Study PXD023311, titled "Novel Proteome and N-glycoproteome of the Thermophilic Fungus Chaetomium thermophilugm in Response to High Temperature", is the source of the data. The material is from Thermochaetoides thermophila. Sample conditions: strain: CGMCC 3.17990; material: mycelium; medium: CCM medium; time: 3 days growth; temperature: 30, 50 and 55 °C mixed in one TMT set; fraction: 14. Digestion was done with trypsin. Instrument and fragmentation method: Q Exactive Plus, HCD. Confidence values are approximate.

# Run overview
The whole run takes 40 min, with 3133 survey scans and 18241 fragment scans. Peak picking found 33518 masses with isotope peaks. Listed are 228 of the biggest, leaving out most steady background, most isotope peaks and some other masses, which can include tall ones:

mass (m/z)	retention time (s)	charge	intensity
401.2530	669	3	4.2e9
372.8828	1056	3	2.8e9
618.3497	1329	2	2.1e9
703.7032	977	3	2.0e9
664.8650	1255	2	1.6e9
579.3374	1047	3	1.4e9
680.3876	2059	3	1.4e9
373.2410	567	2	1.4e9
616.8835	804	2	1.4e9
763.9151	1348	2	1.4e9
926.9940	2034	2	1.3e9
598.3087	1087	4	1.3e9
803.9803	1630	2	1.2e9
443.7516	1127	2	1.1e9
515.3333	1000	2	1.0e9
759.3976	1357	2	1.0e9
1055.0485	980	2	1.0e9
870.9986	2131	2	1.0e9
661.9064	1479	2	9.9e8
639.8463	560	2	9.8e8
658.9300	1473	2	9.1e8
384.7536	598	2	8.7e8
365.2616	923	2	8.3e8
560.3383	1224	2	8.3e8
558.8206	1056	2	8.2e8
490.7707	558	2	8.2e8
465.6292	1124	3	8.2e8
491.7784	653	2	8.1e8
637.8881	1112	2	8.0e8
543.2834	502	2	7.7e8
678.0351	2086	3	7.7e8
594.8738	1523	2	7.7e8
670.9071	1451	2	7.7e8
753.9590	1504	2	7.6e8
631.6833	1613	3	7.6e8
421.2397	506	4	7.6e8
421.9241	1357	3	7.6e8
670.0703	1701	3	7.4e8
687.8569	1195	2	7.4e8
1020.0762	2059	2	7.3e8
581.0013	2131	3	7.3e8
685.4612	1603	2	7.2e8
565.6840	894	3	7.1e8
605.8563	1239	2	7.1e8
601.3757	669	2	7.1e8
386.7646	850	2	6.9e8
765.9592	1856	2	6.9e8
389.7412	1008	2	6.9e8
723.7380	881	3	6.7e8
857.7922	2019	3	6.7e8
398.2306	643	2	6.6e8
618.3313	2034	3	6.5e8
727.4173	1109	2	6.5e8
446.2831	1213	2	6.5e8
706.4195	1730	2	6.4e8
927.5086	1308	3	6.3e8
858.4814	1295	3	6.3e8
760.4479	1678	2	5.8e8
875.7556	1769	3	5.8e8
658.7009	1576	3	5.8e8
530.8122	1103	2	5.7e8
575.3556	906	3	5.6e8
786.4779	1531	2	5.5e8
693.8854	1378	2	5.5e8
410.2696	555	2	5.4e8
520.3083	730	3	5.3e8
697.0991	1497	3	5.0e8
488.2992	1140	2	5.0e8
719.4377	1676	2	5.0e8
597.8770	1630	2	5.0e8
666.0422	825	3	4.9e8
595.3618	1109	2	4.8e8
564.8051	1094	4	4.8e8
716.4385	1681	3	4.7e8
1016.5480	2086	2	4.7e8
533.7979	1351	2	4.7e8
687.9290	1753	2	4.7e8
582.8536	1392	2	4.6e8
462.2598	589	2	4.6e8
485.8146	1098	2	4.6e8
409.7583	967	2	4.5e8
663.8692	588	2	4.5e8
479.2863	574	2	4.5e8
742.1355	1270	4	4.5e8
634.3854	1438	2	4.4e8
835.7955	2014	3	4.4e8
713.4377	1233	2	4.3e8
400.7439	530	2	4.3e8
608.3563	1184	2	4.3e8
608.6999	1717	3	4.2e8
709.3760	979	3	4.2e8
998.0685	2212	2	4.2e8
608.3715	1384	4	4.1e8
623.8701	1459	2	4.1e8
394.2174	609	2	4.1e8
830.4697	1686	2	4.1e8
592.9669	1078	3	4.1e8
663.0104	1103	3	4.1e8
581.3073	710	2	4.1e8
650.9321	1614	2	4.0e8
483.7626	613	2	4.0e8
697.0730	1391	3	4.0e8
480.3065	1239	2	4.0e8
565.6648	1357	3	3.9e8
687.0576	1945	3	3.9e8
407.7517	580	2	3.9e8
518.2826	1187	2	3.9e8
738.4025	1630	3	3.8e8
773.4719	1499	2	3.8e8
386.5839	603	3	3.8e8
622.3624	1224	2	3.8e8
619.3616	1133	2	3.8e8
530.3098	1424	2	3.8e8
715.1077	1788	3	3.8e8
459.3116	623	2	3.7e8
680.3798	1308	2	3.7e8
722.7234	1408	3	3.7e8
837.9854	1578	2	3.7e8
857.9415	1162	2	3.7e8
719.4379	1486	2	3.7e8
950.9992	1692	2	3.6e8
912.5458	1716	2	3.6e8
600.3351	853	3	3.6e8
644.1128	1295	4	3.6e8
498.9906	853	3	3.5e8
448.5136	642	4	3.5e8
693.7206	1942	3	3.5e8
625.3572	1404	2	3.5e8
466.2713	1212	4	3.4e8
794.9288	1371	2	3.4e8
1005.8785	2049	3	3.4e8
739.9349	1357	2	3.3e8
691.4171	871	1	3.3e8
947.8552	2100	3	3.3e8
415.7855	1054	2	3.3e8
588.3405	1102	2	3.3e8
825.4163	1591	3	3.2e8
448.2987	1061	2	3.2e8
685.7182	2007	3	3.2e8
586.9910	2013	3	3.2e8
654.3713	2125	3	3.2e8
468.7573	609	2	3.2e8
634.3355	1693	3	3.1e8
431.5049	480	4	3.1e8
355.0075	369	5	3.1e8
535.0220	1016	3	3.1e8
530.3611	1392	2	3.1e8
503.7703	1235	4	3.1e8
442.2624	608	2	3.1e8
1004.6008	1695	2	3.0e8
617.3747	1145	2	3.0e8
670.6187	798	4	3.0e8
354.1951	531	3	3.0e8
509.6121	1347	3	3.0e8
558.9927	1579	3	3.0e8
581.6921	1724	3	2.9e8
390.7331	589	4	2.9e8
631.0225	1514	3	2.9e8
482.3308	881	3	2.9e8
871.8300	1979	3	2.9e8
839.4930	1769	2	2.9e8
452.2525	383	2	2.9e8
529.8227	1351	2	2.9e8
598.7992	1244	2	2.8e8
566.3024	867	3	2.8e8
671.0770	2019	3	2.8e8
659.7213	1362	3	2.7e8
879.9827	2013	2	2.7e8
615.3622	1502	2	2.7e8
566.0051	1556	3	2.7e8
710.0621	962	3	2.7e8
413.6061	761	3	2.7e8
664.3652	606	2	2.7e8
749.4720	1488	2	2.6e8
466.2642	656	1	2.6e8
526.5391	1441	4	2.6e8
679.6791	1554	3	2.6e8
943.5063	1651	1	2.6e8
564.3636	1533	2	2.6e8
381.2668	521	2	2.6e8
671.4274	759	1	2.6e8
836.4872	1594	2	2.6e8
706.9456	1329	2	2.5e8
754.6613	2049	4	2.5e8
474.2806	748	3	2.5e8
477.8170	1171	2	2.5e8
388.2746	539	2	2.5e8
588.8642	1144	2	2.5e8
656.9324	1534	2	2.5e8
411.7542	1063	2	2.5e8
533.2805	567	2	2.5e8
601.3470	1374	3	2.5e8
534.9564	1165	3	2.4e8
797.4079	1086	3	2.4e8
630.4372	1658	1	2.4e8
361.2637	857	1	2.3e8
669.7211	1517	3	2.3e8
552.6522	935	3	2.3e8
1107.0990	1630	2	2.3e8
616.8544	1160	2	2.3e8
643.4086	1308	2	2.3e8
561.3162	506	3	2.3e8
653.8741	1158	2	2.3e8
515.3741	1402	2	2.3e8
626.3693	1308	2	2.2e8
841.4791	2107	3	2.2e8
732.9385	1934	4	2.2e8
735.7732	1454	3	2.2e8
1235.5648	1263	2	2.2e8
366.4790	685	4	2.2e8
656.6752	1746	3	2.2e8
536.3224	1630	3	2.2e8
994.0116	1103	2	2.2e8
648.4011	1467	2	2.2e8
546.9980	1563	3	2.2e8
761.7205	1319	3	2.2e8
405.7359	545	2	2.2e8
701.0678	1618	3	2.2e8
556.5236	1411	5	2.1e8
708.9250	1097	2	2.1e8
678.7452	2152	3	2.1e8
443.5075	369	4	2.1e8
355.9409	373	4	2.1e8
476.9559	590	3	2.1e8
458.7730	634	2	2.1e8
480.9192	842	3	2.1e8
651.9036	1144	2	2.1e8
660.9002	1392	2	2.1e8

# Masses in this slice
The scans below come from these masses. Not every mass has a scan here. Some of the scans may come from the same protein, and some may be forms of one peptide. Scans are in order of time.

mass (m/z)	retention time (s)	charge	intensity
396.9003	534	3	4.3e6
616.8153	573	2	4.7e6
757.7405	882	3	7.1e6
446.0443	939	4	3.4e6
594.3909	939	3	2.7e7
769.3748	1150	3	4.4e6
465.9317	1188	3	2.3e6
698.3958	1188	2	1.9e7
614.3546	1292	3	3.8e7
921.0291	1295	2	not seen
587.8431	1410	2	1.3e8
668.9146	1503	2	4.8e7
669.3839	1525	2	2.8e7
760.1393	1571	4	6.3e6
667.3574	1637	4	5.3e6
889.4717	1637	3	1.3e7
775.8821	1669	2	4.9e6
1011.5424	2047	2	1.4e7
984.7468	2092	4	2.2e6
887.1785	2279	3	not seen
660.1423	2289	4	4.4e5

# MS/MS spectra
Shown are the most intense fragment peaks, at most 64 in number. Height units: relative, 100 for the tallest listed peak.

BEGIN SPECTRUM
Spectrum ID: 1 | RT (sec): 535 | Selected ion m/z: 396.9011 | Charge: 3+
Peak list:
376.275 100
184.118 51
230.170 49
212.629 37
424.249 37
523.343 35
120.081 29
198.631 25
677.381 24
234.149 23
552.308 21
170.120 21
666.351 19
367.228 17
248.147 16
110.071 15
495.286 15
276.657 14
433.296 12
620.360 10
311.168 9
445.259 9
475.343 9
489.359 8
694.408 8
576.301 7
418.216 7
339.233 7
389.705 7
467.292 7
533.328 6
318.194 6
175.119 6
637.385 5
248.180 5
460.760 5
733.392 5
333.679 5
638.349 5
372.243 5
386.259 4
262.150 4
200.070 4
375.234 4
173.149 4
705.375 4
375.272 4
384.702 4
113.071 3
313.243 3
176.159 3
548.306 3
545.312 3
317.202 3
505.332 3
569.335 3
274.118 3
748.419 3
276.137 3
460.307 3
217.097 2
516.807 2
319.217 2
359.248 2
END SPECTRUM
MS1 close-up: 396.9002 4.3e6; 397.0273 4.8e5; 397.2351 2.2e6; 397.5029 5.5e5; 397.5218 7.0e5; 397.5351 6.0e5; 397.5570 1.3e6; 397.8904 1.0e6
Peak annotations: y_1 = 376.275, y_2 = 523.343, y_3 = 637.385, y_4 = 694.408, b_1 = 367.228, b_1++ = 184.118, b_2 = 424.249, b_2++ = 212.629, b_3 = 495.286, b_3++ = 248.147, b_4 = 552.308, b_4++ = 276.657, b_5 = 666.351, b_5++ = 333.679, y_1-NH3 = 359.248, y_2-H2O = 505.332, y_3-NH3 = 620.360, y_4-NH3 = 677.381, y_5-NH3 = 748.419, a_1 = 339.233, a_3 = 467.292, imm(H) = 110.071, imm(F) = 120.081, tag ion = 230.170
Best hit: (+229.16)-HGAGNFK(+229.16) (near certain, 99%)

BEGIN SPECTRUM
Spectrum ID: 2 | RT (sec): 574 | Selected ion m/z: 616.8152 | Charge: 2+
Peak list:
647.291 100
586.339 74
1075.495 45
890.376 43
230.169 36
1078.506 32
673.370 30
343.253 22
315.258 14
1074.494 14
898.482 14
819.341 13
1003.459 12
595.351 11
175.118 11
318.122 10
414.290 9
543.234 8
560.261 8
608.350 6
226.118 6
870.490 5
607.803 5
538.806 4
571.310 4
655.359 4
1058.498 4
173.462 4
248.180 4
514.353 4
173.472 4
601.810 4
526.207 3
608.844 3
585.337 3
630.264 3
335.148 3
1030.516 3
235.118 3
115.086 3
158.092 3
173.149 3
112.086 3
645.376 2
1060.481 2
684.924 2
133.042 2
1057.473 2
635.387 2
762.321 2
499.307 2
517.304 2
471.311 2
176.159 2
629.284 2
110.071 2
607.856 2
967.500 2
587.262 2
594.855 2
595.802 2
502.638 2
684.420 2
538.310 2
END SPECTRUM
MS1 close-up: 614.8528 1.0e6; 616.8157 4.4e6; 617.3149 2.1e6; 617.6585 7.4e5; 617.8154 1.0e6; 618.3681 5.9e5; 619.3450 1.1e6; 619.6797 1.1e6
Peak annotations: y_1 = 175.118, y_2 = 335.148, y_4 = 560.261, y_5 = 647.291, y_6 = 762.321, y_7 = 819.341, y_8 = 890.376, b_1 = 343.253, b_2 = 414.290, b_3 = 471.311, b_4 = 586.339, b_5 = 673.370, b_7 = 898.482, y_1-NH3 = 158.092, y_2-NH3 = 318.122, y_4-NH3 = 543.234, y_5-H2O = 629.284, y_5-NH3 = 630.264, b_5-H2O = 655.359, a_1 = 315.258, a_5 = 645.376, a_7 = 870.490, int. PQ = 226.118, imm(R-NH3) = 112.086, imm(C(cam)) = 133.042, tag ion = 230.169
Best hit: (+229.16)-IAGDSPQC(+57.02)R (near certain, 99%)

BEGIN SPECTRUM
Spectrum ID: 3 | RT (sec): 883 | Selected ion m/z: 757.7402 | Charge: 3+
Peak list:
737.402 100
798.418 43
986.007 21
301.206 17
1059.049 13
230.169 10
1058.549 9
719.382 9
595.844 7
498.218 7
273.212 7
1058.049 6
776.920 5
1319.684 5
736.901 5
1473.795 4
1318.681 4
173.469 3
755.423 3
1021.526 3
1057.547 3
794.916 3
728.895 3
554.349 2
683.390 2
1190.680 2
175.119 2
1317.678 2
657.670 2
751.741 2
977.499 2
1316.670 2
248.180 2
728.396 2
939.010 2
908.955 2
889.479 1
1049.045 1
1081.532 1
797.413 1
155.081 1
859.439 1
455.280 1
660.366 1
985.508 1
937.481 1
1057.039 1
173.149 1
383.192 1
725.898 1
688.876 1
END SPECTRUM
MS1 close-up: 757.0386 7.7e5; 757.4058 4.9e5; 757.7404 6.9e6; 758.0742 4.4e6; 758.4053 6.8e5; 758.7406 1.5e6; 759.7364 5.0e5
Peak annotations: y_1 = 175.119, y_7 = 719.382, y_10 = 1190.680, y_10++ = 595.844, y_11++ = 660.366, y_12++ = 688.876, y_13 = 1473.795, y_13++ = 737.402, y_14++ = 794.916, y_15++ = 859.439, y_17++ = 937.481, y_18++ = 986.007, y_18+++ = 657.670, b_1 = 301.206, b_3 = 455.280, b_4 = 554.349, b_5 = 683.390, b_6 = 798.418, b_9 = 1081.532, b_12++ = 776.920, b_15++ = 889.479, b_16++ = 939.010, b_18++ = 1049.045, y_13-H2O++ = 728.396, y_13-NH3++ = 728.895, y_18-NH3++ = 977.499, a_1 = 273.212, p-H2O+++ = 751.741, int. PG = 155.081, int. PGVE = 383.192, int. PGVED = 498.218, int. PGEGGK(+229.16) = 755.423, tag ion = 230.169
Best hit: (+229.16)-APGVEDPGEGGK(+229.16)PGAVYGR (near certain, 99%)

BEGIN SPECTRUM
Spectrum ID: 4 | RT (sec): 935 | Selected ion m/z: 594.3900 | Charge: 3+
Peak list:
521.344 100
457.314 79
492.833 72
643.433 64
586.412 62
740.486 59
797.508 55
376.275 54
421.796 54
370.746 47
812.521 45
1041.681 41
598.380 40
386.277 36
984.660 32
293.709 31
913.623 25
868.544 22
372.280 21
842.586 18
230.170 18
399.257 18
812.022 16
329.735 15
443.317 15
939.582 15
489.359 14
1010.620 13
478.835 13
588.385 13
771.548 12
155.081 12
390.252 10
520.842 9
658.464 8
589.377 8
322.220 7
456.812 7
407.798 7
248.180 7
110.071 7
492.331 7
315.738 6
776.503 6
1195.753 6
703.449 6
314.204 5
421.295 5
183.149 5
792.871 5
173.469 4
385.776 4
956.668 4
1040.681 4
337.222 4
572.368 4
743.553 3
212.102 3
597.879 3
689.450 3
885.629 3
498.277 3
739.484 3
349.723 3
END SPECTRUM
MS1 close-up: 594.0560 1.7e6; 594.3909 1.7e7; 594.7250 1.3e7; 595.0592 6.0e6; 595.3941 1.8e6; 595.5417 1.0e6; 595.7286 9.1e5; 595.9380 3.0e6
Peak annotations: y_1 = 376.275, y_2 = 489.359, y_3 = 586.412, y_3++ = 293.709, y_4 = 643.433, y_4++ = 322.220, y_5 = 740.486, y_5++ = 370.746, y_6 = 797.508, y_6++ = 399.257, y_7 = 868.544, y_8 = 939.582, y_9 = 1010.620, b_2 = 658.464, b_2++ = 329.735, b_3 = 771.548, b_3++ = 386.277, b_4 = 842.586, b_4++ = 421.796, b_5 = 913.623, b_5++ = 457.314, b_6 = 984.660, b_6++ = 492.833, b_7 = 1041.681, b_7++ = 521.344, b_9 = 1195.753, b_9++ = 598.380, b_11++ = 703.449, b_9-H2O++ = 589.377, a_3 = 743.553, a_5 = 885.629, a_6 = 956.668, p-H2O+++ = 588.385, int. GP = 155.081, int. GPG = 212.102, tag ion = 230.170
Best hit: (+229.16)-K(+229.16)AIAAAGPGPIK(+229.16) (near certain, 99%)

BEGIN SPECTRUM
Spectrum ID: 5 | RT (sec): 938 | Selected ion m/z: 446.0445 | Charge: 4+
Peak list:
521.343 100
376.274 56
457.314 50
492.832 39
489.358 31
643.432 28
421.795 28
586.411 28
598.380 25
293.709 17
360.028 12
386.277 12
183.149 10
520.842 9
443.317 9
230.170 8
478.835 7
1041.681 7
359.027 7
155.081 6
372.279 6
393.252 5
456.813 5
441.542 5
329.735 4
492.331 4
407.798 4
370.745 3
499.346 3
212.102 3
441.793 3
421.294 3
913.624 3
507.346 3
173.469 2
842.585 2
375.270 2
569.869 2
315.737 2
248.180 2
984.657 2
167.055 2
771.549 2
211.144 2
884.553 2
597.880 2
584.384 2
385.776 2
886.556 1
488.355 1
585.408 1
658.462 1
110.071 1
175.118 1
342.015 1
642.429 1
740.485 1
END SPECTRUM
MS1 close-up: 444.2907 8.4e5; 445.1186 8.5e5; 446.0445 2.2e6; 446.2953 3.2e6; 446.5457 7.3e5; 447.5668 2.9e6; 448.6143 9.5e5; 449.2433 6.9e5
The same neutral mass as scan 4, at another charge and at about the same time. The peaks in common include that scan's b_9++, y_1, y_2, y_3, y_3++, y_4, y_5 and y_5++.
Peak annotations: y_1 = 376.274, y_2 = 489.358, y_3 = 586.411, y_3++ = 293.709, y_4 = 643.432, y_5 = 740.485, y_5++ = 370.745, b_2 = 658.462, b_2++ = 329.735, b_3 = 771.549, b_3++ = 386.277, b_4 = 842.585, b_4++ = 421.795, b_5 = 913.624, b_5++ = 457.314, b_6 = 984.657, b_6++ = 492.832, b_7 = 1041.681, b_7++ = 521.343, b_8++ = 569.869, b_9++ = 598.380, p-H2O++++ = 441.542, p-NH3++++ = 441.793, int. GP = 155.081, int. PI-CO = 183.149, int. PI = 211.144, int. GPG = 212.102, tag ion = 230.170
Best hit: (+229.16)-K(+229.16)AIAAAGPGPIK(+229.16) (near certain, 99%)

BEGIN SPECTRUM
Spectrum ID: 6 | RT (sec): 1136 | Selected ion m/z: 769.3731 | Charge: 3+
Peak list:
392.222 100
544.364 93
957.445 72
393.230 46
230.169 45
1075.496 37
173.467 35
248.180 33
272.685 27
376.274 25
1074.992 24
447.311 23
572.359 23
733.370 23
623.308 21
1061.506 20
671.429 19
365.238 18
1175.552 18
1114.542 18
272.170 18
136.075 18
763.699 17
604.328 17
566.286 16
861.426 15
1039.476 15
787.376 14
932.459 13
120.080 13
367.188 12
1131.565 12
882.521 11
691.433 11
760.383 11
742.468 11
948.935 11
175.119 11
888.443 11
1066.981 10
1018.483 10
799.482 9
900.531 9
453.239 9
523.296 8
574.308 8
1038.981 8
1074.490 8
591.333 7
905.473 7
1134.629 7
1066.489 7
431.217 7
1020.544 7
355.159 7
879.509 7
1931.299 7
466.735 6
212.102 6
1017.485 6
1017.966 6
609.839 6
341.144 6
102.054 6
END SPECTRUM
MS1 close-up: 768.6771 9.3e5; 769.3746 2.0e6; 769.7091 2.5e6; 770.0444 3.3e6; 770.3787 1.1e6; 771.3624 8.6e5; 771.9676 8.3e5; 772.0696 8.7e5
Peak annotations: y_1 = 175.119, y_2 = 272.170, y_4 = 591.333, y_6 = 905.473, y_6++ = 453.239, y_8 = 1131.565, y_8++ = 566.286, y_9++ = 623.308, y_12++ = 787.376, y_15++ = 957.445, b_1 = 393.230, b_3 = 604.328, b_4 = 733.370, b_5 = 861.426, b_6 = 932.459, b_7 = 1061.506, b_8 = 1175.552, b_14++ = 1017.966, y_4-NH3 = 574.308, y_5-NH3 = 760.383, y_6-NH3 = 888.443, y_7-NH3 = 1017.485, y_8-NH3 = 1114.542, y_15-NH3++ = 948.935, a_1 = 365.238, p-NH3+++ = 763.699, int. PN = 212.102, int. PNE = 341.144, int. PEQ = 355.159, imm(E) = 102.054, imm(Y) = 136.075, tag ion = 230.169
Best hit: (+229.16)-YPNEQAENPEQWYRPR (near certain, 99%)

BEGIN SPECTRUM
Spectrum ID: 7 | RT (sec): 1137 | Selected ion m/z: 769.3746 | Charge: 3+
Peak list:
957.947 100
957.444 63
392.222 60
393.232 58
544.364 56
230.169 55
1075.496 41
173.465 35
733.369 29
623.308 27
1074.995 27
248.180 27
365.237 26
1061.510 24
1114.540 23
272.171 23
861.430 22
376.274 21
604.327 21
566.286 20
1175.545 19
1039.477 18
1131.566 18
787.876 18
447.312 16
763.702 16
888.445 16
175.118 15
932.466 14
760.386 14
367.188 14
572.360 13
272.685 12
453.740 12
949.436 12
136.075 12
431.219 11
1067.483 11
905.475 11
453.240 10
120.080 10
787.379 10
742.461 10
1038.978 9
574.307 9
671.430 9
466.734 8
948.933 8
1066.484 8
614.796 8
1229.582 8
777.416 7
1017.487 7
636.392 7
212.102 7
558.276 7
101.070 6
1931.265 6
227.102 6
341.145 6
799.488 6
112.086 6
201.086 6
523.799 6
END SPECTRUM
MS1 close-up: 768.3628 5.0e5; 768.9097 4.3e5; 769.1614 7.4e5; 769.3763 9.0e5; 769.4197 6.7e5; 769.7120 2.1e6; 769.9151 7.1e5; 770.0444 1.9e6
Same precursor as scan 6 and at about the same time. Shared peaks include scan 6's y_2, y_6, y_6++, y_8, y_8++, y_9++, y_12++ and y_15++.
Peak annotations: y_1 = 175.118, y_2 = 272.171, y_5 = 777.416, y_6 = 905.475, y_6++ = 453.240, y_8 = 1131.566, y_8++ = 566.286, y_9++ = 623.308, y_12++ = 787.379, y_15++ = 957.444, b_1 = 393.232, b_3 = 604.327, b_4 = 733.369, b_5 = 861.430, b_6 = 932.466, b_7 = 1061.510, b_8 = 1175.545, y_4-NH3 = 574.307, y_5-NH3 = 760.386, y_6-NH3 = 888.445, y_7-NH3 = 1017.487, y_8-NH3 = 1114.540, y_9-NH3++ = 614.796, y_15-NH3++ = 948.933, a_1 = 365.237, p-NH3+++ = 763.702, int. AE = 201.086, int. PN = 212.102, int. PE = 227.102, int. PNE = 341.145, imm(Q) = 101.070, imm(R-NH3) = 112.086, imm(Y) = 136.075, tag ion = 230.169, y_12++ 13C = 787.876, y_15-NH3++ 13C = 949.436, y_15++ 13C = 957.947
Best hit: (+229.16)-YPNEQAENPEQWYRPR (near certain, 99%)

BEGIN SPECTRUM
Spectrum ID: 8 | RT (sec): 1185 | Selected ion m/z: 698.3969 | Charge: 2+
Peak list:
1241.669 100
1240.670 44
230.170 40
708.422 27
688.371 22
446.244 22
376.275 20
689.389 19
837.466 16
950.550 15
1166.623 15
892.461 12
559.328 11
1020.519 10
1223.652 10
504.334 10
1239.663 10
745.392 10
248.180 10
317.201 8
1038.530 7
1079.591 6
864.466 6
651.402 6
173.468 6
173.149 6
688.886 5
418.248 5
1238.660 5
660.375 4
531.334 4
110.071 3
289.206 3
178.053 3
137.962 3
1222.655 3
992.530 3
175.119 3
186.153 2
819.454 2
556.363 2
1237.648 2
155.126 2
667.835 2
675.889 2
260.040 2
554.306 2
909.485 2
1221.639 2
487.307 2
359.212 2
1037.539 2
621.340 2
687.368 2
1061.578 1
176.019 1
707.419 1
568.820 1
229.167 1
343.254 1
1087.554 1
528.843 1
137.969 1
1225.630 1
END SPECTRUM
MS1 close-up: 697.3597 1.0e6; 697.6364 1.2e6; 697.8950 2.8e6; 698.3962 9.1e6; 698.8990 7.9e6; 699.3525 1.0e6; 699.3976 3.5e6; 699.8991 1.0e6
Peak annotations: y_1 = 376.275, y_2 = 504.334, y_3 = 651.402, y_4 = 708.422, y_5 = 837.466, y_6 = 950.550, y_7 = 1079.591, b_1 = 317.201, b_2 = 446.244, b_3 = 559.328, b_4 = 688.371, b_5 = 745.392, b_6 = 892.461, b_7 = 1020.519, y_2-NH3 = 487.307, y_5-H2O = 819.454, y_7-H2O = 1061.578, a_1 = 289.206, a_2 = 418.248, a_3 = 531.334, a_4 = 660.375, a_6 = 864.466, a_7 = 992.530, p-H2O++ = 689.389, tag ion = 230.170
Best hit: (+229.16)-SELEGFQK(+229.16) (near certain, 99%)

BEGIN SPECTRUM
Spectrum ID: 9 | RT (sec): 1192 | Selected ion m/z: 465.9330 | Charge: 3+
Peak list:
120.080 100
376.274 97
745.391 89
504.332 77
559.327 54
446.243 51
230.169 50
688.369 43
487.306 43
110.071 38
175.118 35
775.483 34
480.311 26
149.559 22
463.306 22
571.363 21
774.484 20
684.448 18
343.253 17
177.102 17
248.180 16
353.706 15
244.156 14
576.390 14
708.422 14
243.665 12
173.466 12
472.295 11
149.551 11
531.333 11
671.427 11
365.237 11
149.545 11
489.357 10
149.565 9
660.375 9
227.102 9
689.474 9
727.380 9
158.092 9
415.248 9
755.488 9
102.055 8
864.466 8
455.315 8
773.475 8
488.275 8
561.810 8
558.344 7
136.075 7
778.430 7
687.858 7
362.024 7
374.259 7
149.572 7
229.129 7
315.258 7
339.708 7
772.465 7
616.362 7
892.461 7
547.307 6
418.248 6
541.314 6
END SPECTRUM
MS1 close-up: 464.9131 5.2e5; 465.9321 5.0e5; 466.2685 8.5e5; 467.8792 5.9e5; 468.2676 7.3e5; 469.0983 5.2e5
The same neutral mass as scan 8, in a different charge state and at about the same time. The peaks in common include scan 8's b_2, b_3, b_4, b_5, b_6, y_1, y_2 and y_4.
Peak annotations: y_1 = 376.274, y_2 = 504.332, y_4 = 708.422, b_2 = 446.243, b_3 = 559.327, b_4 = 688.369, b_5 = 745.391, b_6 = 892.461, y_2-NH3 = 487.306, y_2-NH3++ = 244.156, b_3-H2O = 541.314, b_5-H2O = 727.380, a_2 = 418.248, a_3 = 531.333, a_4 = 660.375, a_6 = 864.466, imm(E) = 102.055, imm(F) = 120.080, tag ion = 230.169
Best hit: (+229.16)-SELEGFQK(+229.16) (near certain, 99%)

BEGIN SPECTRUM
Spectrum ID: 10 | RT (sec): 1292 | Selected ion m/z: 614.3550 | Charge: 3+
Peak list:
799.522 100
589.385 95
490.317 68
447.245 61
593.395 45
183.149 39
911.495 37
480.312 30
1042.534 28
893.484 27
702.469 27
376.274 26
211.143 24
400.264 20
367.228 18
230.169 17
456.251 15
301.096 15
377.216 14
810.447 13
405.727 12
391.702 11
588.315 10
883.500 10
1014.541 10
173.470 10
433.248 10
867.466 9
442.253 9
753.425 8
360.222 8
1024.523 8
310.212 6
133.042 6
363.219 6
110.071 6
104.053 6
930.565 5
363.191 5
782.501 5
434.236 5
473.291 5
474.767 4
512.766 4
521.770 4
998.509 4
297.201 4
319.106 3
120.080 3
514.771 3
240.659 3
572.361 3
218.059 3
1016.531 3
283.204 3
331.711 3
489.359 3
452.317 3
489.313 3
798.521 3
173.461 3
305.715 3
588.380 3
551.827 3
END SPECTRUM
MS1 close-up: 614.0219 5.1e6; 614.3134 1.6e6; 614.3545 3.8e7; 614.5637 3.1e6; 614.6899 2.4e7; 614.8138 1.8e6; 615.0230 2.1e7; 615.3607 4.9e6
Peak annotations: y_1 = 376.274, y_2 = 490.317, y_3 = 589.385, y_4 = 702.469, y_5 = 799.522, y_5++ = 400.264, y_6 = 930.565, b_1 = 367.228, b_2 = 480.312, b_2++ = 240.659, b_3 = 593.395, b_3++ = 297.201, b_4 = 753.425, b_4++ = 377.216, b_5 = 810.447, b_5++ = 405.727, b_6 = 911.495, b_6++ = 456.251, b_7 = 1042.534, b_7++ = 521.770, y_2-NH3 = 473.291, y_3-NH3 = 572.361, y_5-NH3 = 782.501, b_6-H2O = 893.484, b_6-H2O++ = 447.245, b_7-H2O = 1024.523, b_7-H2O++ = 512.766, a_2 = 452.317, a_6 = 883.500, a_7 = 1014.541, int. PI-CO = 183.149, int. PI = 211.143, int. C(+57.02)G = 218.059, int. C(+57.02)GT-H2O = 301.096, int. PIV = 310.212, int. C(+57.02)GT = 319.106, imm(M) = 104.053, imm(H) = 110.071, imm(C(cam)) = 133.042, tag ion = 230.169
Best hit: (+229.16)-HLLC(+57.02)GTMPIVNK(+229.16) (near certain, 99%)

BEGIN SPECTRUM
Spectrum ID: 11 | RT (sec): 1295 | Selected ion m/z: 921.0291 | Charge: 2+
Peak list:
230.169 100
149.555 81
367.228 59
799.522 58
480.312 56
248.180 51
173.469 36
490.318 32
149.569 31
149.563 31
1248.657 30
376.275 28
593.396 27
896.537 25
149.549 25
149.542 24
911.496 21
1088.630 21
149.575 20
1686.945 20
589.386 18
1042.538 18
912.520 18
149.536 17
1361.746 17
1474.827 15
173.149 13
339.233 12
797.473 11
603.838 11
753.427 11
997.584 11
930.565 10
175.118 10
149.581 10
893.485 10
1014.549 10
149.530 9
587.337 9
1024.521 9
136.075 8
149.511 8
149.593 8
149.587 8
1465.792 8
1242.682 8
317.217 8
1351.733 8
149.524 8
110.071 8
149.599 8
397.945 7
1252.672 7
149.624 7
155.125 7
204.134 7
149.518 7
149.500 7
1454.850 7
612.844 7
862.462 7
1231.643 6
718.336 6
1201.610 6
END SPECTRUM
The same neutral mass as scan 10, at another charge and at about the same time. Shared peaks include that scan's b_4, b_6, b_7, y_1, y_2, y_3, y_5 and y_6.
Peak annotations: y_1 = 376.275, y_2 = 490.318, y_3 = 589.386, y_5 = 799.522, y_6 = 930.565, y_8 = 1088.630, y_9 = 1248.657, y_10 = 1361.746, y_11 = 1474.827, b_1 = 367.228, b_2 = 480.312, b_3 = 593.396, b_4 = 753.427, b_6 = 911.496, b_7 = 1042.538, b_9 = 1252.672, b_10 = 1351.733, b_11 = 1465.792, y_9-NH3 = 1231.643, b_6-H2O = 893.485, b_7-H2O = 1024.521, a_1 = 339.233, p-NH3++ = 912.520, imm(H) = 110.071, tag ion = 230.169
Best hit: (+229.16)-HLLC(+57.02)GTMPIVNK(+229.16) (near certain, 99%)

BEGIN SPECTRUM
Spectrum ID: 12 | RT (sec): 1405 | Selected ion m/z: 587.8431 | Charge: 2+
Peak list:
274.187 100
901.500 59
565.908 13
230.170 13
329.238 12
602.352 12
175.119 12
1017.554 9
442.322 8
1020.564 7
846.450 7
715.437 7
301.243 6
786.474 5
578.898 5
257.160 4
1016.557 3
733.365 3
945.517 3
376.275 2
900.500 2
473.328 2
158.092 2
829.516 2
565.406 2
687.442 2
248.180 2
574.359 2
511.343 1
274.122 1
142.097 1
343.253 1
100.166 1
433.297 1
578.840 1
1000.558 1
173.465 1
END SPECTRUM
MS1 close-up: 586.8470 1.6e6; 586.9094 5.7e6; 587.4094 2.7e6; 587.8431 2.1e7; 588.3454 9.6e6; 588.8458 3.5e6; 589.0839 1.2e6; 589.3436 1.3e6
Peak annotations: y_1 = 175.119, y_2 = 274.187, y_6 = 733.365, y_7 = 846.450, b_1 = 329.238, b_2 = 442.322, b_3 = 602.352, b_4 = 715.437, b_5 = 786.474, b_6 = 901.500, y_1-NH3 = 158.092, y_2-NH3 = 257.160, a_1 = 301.243, a_3 = 574.359, a_4 = 687.442, p-H2O++ = 578.840, int. LC(+57.02) = 274.122, tag ion = 230.170
Best hit: (+229.16)-VLC(+57.02)IADVR (near certain, 99%)

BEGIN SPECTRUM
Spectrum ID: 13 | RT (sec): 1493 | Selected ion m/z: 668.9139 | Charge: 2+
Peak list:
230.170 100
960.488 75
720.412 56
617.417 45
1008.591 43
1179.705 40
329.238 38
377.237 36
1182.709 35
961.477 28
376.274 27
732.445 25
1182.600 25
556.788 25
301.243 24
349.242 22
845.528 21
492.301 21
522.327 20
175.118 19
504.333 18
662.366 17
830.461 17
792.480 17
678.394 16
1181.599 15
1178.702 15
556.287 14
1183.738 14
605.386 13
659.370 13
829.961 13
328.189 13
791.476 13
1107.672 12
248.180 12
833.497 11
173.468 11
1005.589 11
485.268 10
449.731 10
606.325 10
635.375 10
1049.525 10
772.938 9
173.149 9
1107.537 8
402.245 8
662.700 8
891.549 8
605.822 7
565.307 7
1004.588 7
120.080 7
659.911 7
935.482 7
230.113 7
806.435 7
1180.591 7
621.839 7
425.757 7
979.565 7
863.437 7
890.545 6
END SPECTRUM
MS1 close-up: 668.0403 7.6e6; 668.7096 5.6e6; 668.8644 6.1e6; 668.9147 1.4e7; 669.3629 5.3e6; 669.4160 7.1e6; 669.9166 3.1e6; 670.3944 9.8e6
Peak annotations: y_1 = 376.274, y_2 = 504.333, y_3 = 617.417, y_4 = 732.445, y_5 = 845.528, y_6 = 1008.591, b_1 = 329.238, b_2 = 492.301, b_3 = 605.386, b_4 = 720.412, b_5 = 833.497, a_1 = 301.243, p-H2O++ = 659.911, tag ion = 230.170
Best hit: (+229.16)-VYLDLQK(+229.16) (near certain, 99%)
Likely co-fragmented peptide: (+229.16)-FPGQFENLR (2+), giving y_1 = 175.118, y_3 = 402.245, b_4 = 659.370, b_5 = 806.435, y_7 = 863.437, b_6 = 935.482, y_8 = 960.488, b_7 = 1049.525

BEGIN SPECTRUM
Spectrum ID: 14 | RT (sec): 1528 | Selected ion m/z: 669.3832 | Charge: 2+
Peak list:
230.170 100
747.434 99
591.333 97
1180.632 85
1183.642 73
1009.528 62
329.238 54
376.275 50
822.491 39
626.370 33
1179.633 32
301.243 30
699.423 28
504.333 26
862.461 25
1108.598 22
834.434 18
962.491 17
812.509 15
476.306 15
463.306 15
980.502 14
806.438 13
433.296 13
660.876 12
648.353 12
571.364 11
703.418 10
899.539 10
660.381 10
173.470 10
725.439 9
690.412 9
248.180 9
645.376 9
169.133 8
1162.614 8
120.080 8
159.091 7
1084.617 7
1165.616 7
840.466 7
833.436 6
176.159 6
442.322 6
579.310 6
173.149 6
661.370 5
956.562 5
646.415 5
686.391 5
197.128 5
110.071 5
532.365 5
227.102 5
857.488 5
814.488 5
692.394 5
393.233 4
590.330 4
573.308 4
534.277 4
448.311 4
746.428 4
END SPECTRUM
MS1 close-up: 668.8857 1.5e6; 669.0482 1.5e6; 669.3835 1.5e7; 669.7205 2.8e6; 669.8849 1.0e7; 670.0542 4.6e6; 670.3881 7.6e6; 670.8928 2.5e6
Peak annotations: y_1 = 376.275, y_2 = 504.333, y_3 = 690.412, y_4 = 747.434, y_5 = 862.461, y_6 = 1009.528, b_1 = 329.238, b_2 = 476.306, b_3 = 591.333, b_4 = 648.353, b_5 = 834.434, b_6 = 962.491, a_1 = 301.243, a_2 = 448.311, a_5 = 806.438, p-H2O++ = 660.381, p-NH3++ = 660.876, imm(F) = 120.080, imm(W) = 159.091, tag ion = 230.170
Best hit: (+229.16)-VFDGWQK(+229.16) (near certain, 99%)
Likely co-fragmented peptide: (+229.16)-VLEQLSGQTPVYSK(+229.16) (3+), giving b_2 = 442.322, y_2 = 463.306, b_3 = 571.364, y_3 = 626.370, b_4 = 699.423, y_4 = 725.439, b_5 = 812.509, y_5 = 822.491, b_6 = 899.539, b_7 = 956.562, b_8 = 1084.617

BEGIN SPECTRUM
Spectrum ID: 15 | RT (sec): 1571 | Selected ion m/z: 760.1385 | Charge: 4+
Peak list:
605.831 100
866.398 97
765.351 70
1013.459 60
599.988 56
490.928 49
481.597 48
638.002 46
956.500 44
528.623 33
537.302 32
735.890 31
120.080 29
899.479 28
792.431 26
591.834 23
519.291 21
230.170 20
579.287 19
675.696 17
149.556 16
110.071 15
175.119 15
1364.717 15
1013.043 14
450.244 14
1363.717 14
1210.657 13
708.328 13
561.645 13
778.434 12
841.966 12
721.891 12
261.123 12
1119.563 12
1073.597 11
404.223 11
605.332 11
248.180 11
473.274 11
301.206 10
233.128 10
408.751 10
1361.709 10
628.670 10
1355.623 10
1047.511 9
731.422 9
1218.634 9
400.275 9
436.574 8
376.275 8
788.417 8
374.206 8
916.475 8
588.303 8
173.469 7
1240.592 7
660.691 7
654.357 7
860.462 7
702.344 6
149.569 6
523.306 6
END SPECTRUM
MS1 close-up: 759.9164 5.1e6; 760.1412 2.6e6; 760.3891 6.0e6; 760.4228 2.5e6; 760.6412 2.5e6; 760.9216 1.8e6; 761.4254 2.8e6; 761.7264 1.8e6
Peak annotations: y_1 = 175.119, y_4 = 450.244, y_5 = 579.287, y_6 = 708.328, y_7 = 765.351, y_8 = 866.398, y_9 = 1013.459, y_11 = 1240.592, y_12 = 1355.623, b_3++ = 408.751, b_4++ = 473.274, b_5 = 1073.597, b_5++ = 537.302, b_6 = 1210.657, b_6++ = 605.831, b_6+++ = 404.223, b_7++ = 654.357, b_7+++ = 436.574, b_8++ = 735.890, b_8+++ = 490.928, b_9++ = 792.431, b_9+++ = 528.623, b_10++ = 841.966, b_10+++ = 561.645, b_11++ = 899.479, b_11+++ = 599.988, b_12++ = 956.500, b_12+++ = 638.002, b_13++ = 1013.043, b_13+++ = 675.696, int. PY-CO = 233.128, int. PY = 261.123, int. PYI = 374.206, int. PYIVD = 588.303, int. PYIVDN = 702.344, imm(H) = 110.071, imm(F) = 120.080, tag ion = 230.170
Best hit: (+229.16)-K(+229.16)NDEQHPYIVDNLFTGEEAFGR (near certain, 99%)

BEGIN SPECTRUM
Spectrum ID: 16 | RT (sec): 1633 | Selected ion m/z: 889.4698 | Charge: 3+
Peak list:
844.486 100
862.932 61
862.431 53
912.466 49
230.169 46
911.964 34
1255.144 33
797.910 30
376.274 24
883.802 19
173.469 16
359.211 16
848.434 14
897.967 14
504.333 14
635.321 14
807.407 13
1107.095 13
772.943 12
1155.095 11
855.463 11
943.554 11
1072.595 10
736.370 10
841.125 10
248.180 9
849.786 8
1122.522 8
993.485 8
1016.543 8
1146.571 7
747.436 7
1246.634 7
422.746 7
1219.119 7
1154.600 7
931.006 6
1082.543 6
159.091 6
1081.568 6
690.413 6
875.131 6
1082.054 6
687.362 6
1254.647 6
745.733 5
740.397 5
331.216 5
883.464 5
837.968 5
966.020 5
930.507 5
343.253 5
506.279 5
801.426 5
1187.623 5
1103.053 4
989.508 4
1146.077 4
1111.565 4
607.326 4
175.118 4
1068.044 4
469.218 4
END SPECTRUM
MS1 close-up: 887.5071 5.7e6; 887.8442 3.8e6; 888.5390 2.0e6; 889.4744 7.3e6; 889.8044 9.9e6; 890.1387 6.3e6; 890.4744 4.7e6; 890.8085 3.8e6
Peak annotations: y_1 = 376.274, y_2 = 504.333, y_3 = 690.413, y_4 = 747.436, y_5 = 844.486, y_5++ = 422.746, y_6 = 943.554, y_7 = 1072.595, y_8 = 1187.623, y_9++ = 772.943, y_11++ = 930.507, y_12++ = 966.020, y_13++ = 1016.543, y_15++ = 1154.600, b_1 = 359.211, b_2 = 506.279, b_3 = 635.321, b_4 = 736.370, b_5 = 807.407, b_6 = 993.485, b_7 = 1122.522, b_8++ = 740.397, b_9++ = 797.910, b_10++ = 862.431, b_11++ = 911.964, b_15++ = 1146.077, a_1 = 331.216, a_3 = 607.326, p-H2O+++ = 883.464, p-NH3+++ = 883.802, int. PGWQ = 469.218, imm(W) = 159.091, tag ion = 230.169, b_10++ 13C = 862.932, b_11++ 13C = 912.466, y_11++ 13C = 931.006, b_15++ 13C = 1146.571, y_15++ 13C = 1155.095
Best hit: (+229.16)-EFETAWEK(+229.16)DEVPGWQK(+229.16) (near certain, 99%)

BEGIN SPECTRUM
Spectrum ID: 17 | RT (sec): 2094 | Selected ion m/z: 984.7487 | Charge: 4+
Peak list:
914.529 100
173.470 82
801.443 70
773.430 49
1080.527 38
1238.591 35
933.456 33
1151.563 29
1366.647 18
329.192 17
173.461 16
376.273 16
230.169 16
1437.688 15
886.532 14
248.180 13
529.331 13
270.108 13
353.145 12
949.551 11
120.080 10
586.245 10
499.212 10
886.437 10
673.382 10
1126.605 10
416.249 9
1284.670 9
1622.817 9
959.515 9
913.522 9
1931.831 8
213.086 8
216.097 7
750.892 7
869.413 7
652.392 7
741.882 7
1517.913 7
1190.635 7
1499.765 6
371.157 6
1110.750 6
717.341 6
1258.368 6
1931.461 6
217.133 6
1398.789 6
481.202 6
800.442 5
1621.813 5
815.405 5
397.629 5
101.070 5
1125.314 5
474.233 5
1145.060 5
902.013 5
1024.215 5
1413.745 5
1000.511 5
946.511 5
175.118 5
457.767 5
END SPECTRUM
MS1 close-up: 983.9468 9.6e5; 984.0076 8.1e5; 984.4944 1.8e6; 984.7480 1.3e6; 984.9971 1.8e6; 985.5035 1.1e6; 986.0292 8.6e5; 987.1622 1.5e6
Peak annotations: y_1 = 175.118, y_3 = 329.192, y_7 = 773.430, y_8 = 933.456, y_9 = 1080.527, y_10 = 1151.563, y_11 = 1238.591, y_12 = 1366.647, y_13 = 1437.688, y_15 = 1621.813, b_1 = 416.249, b_2 = 529.331, b_4 = 673.382, b_5 = 801.443, b_6 = 914.529, b_8 = 1126.605, b_10 = 1284.670, b_12 = 1499.765, a_6 = 886.532, int. PD = 213.086, int. QS = 216.097, int. PDG = 270.108, int. PDGT = 371.157, int. PFTQ = 474.233, int. PDGTQ = 499.212, int. PDGTQS = 586.245, imm(Q) = 101.070, imm(F) = 120.080, tag ion = 230.169, y_15 13C = 1622.817
Best hit: (+229.16)-WISGQLPDGTQSPFTQNQVALAQSAFC(+57.02)PFSIGPR isolated at M+1 (very likely, 95%)

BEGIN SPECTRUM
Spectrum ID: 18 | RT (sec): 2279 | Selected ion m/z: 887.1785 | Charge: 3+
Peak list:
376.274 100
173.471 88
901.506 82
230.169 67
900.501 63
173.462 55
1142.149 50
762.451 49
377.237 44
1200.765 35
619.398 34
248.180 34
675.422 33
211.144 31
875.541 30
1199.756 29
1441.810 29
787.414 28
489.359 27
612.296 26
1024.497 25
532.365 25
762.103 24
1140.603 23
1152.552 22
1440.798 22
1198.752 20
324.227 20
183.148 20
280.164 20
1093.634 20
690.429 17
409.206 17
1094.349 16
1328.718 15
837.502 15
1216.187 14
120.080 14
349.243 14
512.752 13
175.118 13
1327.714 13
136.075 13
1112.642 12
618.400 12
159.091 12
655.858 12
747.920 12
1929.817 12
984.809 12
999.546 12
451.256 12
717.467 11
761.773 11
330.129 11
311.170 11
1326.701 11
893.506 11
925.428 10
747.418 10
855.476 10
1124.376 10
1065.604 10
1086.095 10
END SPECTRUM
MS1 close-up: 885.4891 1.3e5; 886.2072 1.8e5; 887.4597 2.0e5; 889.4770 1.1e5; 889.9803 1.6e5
Peak annotations: y_1 = 376.274, y_2 = 489.359, y_3 = 618.400, y_4 = 675.422, y_5 = 762.451, y_6 = 875.541, y_9 = 1198.752, y_18++ = 1093.634, y_19++ = 1142.149, y_19+++ = 761.773, b_1 = 377.237, b_5 = 787.414, b_6 = 900.501, a_1 = 349.243, int. LPL = 324.227, imm(F) = 120.080, tag ion = 230.169, y_19+++ 13C = 762.103, y_9 13C = 1199.756, y_9 13C2 = 1200.765
Best hit: (+229.16)-FPPSELPLSELPLLLSGELK(+229.16) and a sodium ion in place of a proton (+21.982 Da), position not fixed by the fragments (very likely, 90%)

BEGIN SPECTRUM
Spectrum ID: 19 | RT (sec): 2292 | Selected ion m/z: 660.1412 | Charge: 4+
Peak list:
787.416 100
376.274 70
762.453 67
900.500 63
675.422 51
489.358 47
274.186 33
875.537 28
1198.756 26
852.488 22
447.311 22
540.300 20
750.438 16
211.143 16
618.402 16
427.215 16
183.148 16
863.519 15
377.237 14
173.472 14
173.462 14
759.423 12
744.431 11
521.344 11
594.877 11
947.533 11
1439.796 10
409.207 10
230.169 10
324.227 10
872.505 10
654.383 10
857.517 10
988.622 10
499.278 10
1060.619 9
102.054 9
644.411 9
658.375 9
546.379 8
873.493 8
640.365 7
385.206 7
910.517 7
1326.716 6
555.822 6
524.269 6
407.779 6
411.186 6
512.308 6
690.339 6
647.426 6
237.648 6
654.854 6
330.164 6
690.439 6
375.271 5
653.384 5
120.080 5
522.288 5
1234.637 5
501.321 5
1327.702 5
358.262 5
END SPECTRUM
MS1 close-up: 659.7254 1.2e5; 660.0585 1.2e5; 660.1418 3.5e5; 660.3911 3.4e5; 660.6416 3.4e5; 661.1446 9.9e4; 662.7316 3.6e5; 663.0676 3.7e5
Compared with scan 18, this peptide measures about 21.98 Da lighter. The peaks in common include that scan's b_6, y_1, y_2, y_3, y_4, y_5, y_6 and y_9.
Peak annotations: y_1 = 376.274, y_2 = 489.358, y_3 = 618.402, y_4 = 675.422, y_5 = 762.453, y_6 = 875.537, y_7 = 988.622, y_9 = 1198.756, b_1 = 377.237, b_4 = 658.375, b_5 = 787.416, b_6 = 900.500, b_10 = 1326.716, b_11 = 1439.796, y_1-H2O = 358.262, b_4-H2O = 640.365, a_5 = 759.423, a_6 = 872.505, int. LP-CO = 183.148, int. LP = 211.143, int. LPL = 324.227, int. SEL = 330.164, int. PPSE = 411.186, int. PSEL = 427.215, int. PPSEL = 524.269, int. PLSEL = 540.300, imm(E) = 102.054, imm(F) = 120.080, tag ion = 230.169
Best hit: (+229.16)-FPPSELPLSELPLLLSGELK(+229.16) (near certain, 99%)

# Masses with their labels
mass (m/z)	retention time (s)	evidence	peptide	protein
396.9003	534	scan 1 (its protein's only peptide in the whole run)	(+229.16)-HGAGNFK(+229.16)	Putative flocculation suppression protein (G0RY47) (rests on one peptide)
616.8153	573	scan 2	(+229.16)-IAGDSPQC(+57.02)R	Importin subunit alpha (G0SDT2)
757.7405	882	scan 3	(+229.16)-APGVEDPGEGGK(+229.16)PGAVYGR	Uncharacterized protein (G0S382)
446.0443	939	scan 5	(+229.16)-K(+229.16)AIAAAGPGPIK(+229.16)	DUF2433 domain-containing protein (G0S8V0)
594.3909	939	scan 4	(+229.16)-K(+229.16)AIAAAGPGPIK(+229.16)	DUF2433 domain-containing protein (G0S8V0)
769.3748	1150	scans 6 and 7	(+229.16)-YPNEQAENPEQWYRPR	RNA splicing factor PRP9-like protein (G0S767)
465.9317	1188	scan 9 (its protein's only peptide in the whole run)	(+229.16)-SELEGFQK(+229.16)	Ornithine cyclodeaminase-like protein (G0SAJ7) (rests on one peptide)
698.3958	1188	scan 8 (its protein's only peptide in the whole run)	(+229.16)-SELEGFQK(+229.16)	Ornithine cyclodeaminase-like protein (G0SAJ7) (rests on one peptide)
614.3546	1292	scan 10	(+229.16)-HLLC(+57.02)GTMPIVNK(+229.16)	Uncharacterized protein (G0S382)
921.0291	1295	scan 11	(+229.16)-HLLC(+57.02)GTMPIVNK(+229.16)	Uncharacterized protein (G0S382)
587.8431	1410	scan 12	(+229.16)-VLC(+57.02)IADVR	DUF2433 domain-containing protein (G0S8V0)
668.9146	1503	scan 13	(+229.16)-VYLDLQK(+229.16)	RNA splicing factor PRP9-like protein (G0S767)
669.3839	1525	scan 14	(+229.16)-VFDGWQK(+229.16)	RNA splicing factor PRP9-like protein (G0S767)
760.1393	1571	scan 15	(+229.16)-K(+229.16)NDEQHPYIVDNLFTGEEAFGR	RNA splicing factor PRP9-like protein (G0S767)
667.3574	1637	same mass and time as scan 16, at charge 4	(+229.16)-EFETAWEK(+229.16)DEVPGWQK(+229.16)	RNA splicing factor PRP9-like protein (G0S767)
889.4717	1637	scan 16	(+229.16)-EFETAWEK(+229.16)DEVPGWQK(+229.16)	RNA splicing factor PRP9-like protein (G0S767)
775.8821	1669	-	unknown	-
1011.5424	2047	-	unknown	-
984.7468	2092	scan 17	(+229.16)-WISGQLPDGTQSPFTQNQVALAQSAFC(+57.02)PFSIGPR isolated at M+1	Uncharacterized protein (G0S382)
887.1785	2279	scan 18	(+229.16)-FPPSELPLSELPLLLSGELK(+229.16) plus a sodium ion in place of a proton (+21.982 Da), site not determined	DUF2433 domain-containing protein (G0S8V0)
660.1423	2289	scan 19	(+229.16)-FPPSELPLSELPLLLSGELK(+229.16)	DUF2433 domain-containing protein (G0S8V0)

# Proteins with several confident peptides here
- Scans 3, 10, 11 and 17: 3 peptides of Uncharacterized protein (CTHT_0020030, G0S382, Chaetomium thermophilum). These scans cover residues 222-233, 422-455 and 483-501 of its 531 residues.
- Scans 4, 5, 12, 18 and 19: 3 peptides of DUF2433 domain-containing protein (CTHT_0043510, G0S8V0, Chaetomium thermophilum). These scans cover residues 145-152, 208-219 and 222-241 of its 803 residues.
- Scans 6, 7, 13, 14, 15 and 16: 5 peptides of RNA splicing factor PRP9-like protein (CTHT_0027610, G0S767, Chaetomium thermophilum). These scans cover residues 96-133, 209-231 and 488-494 of its 498 residues.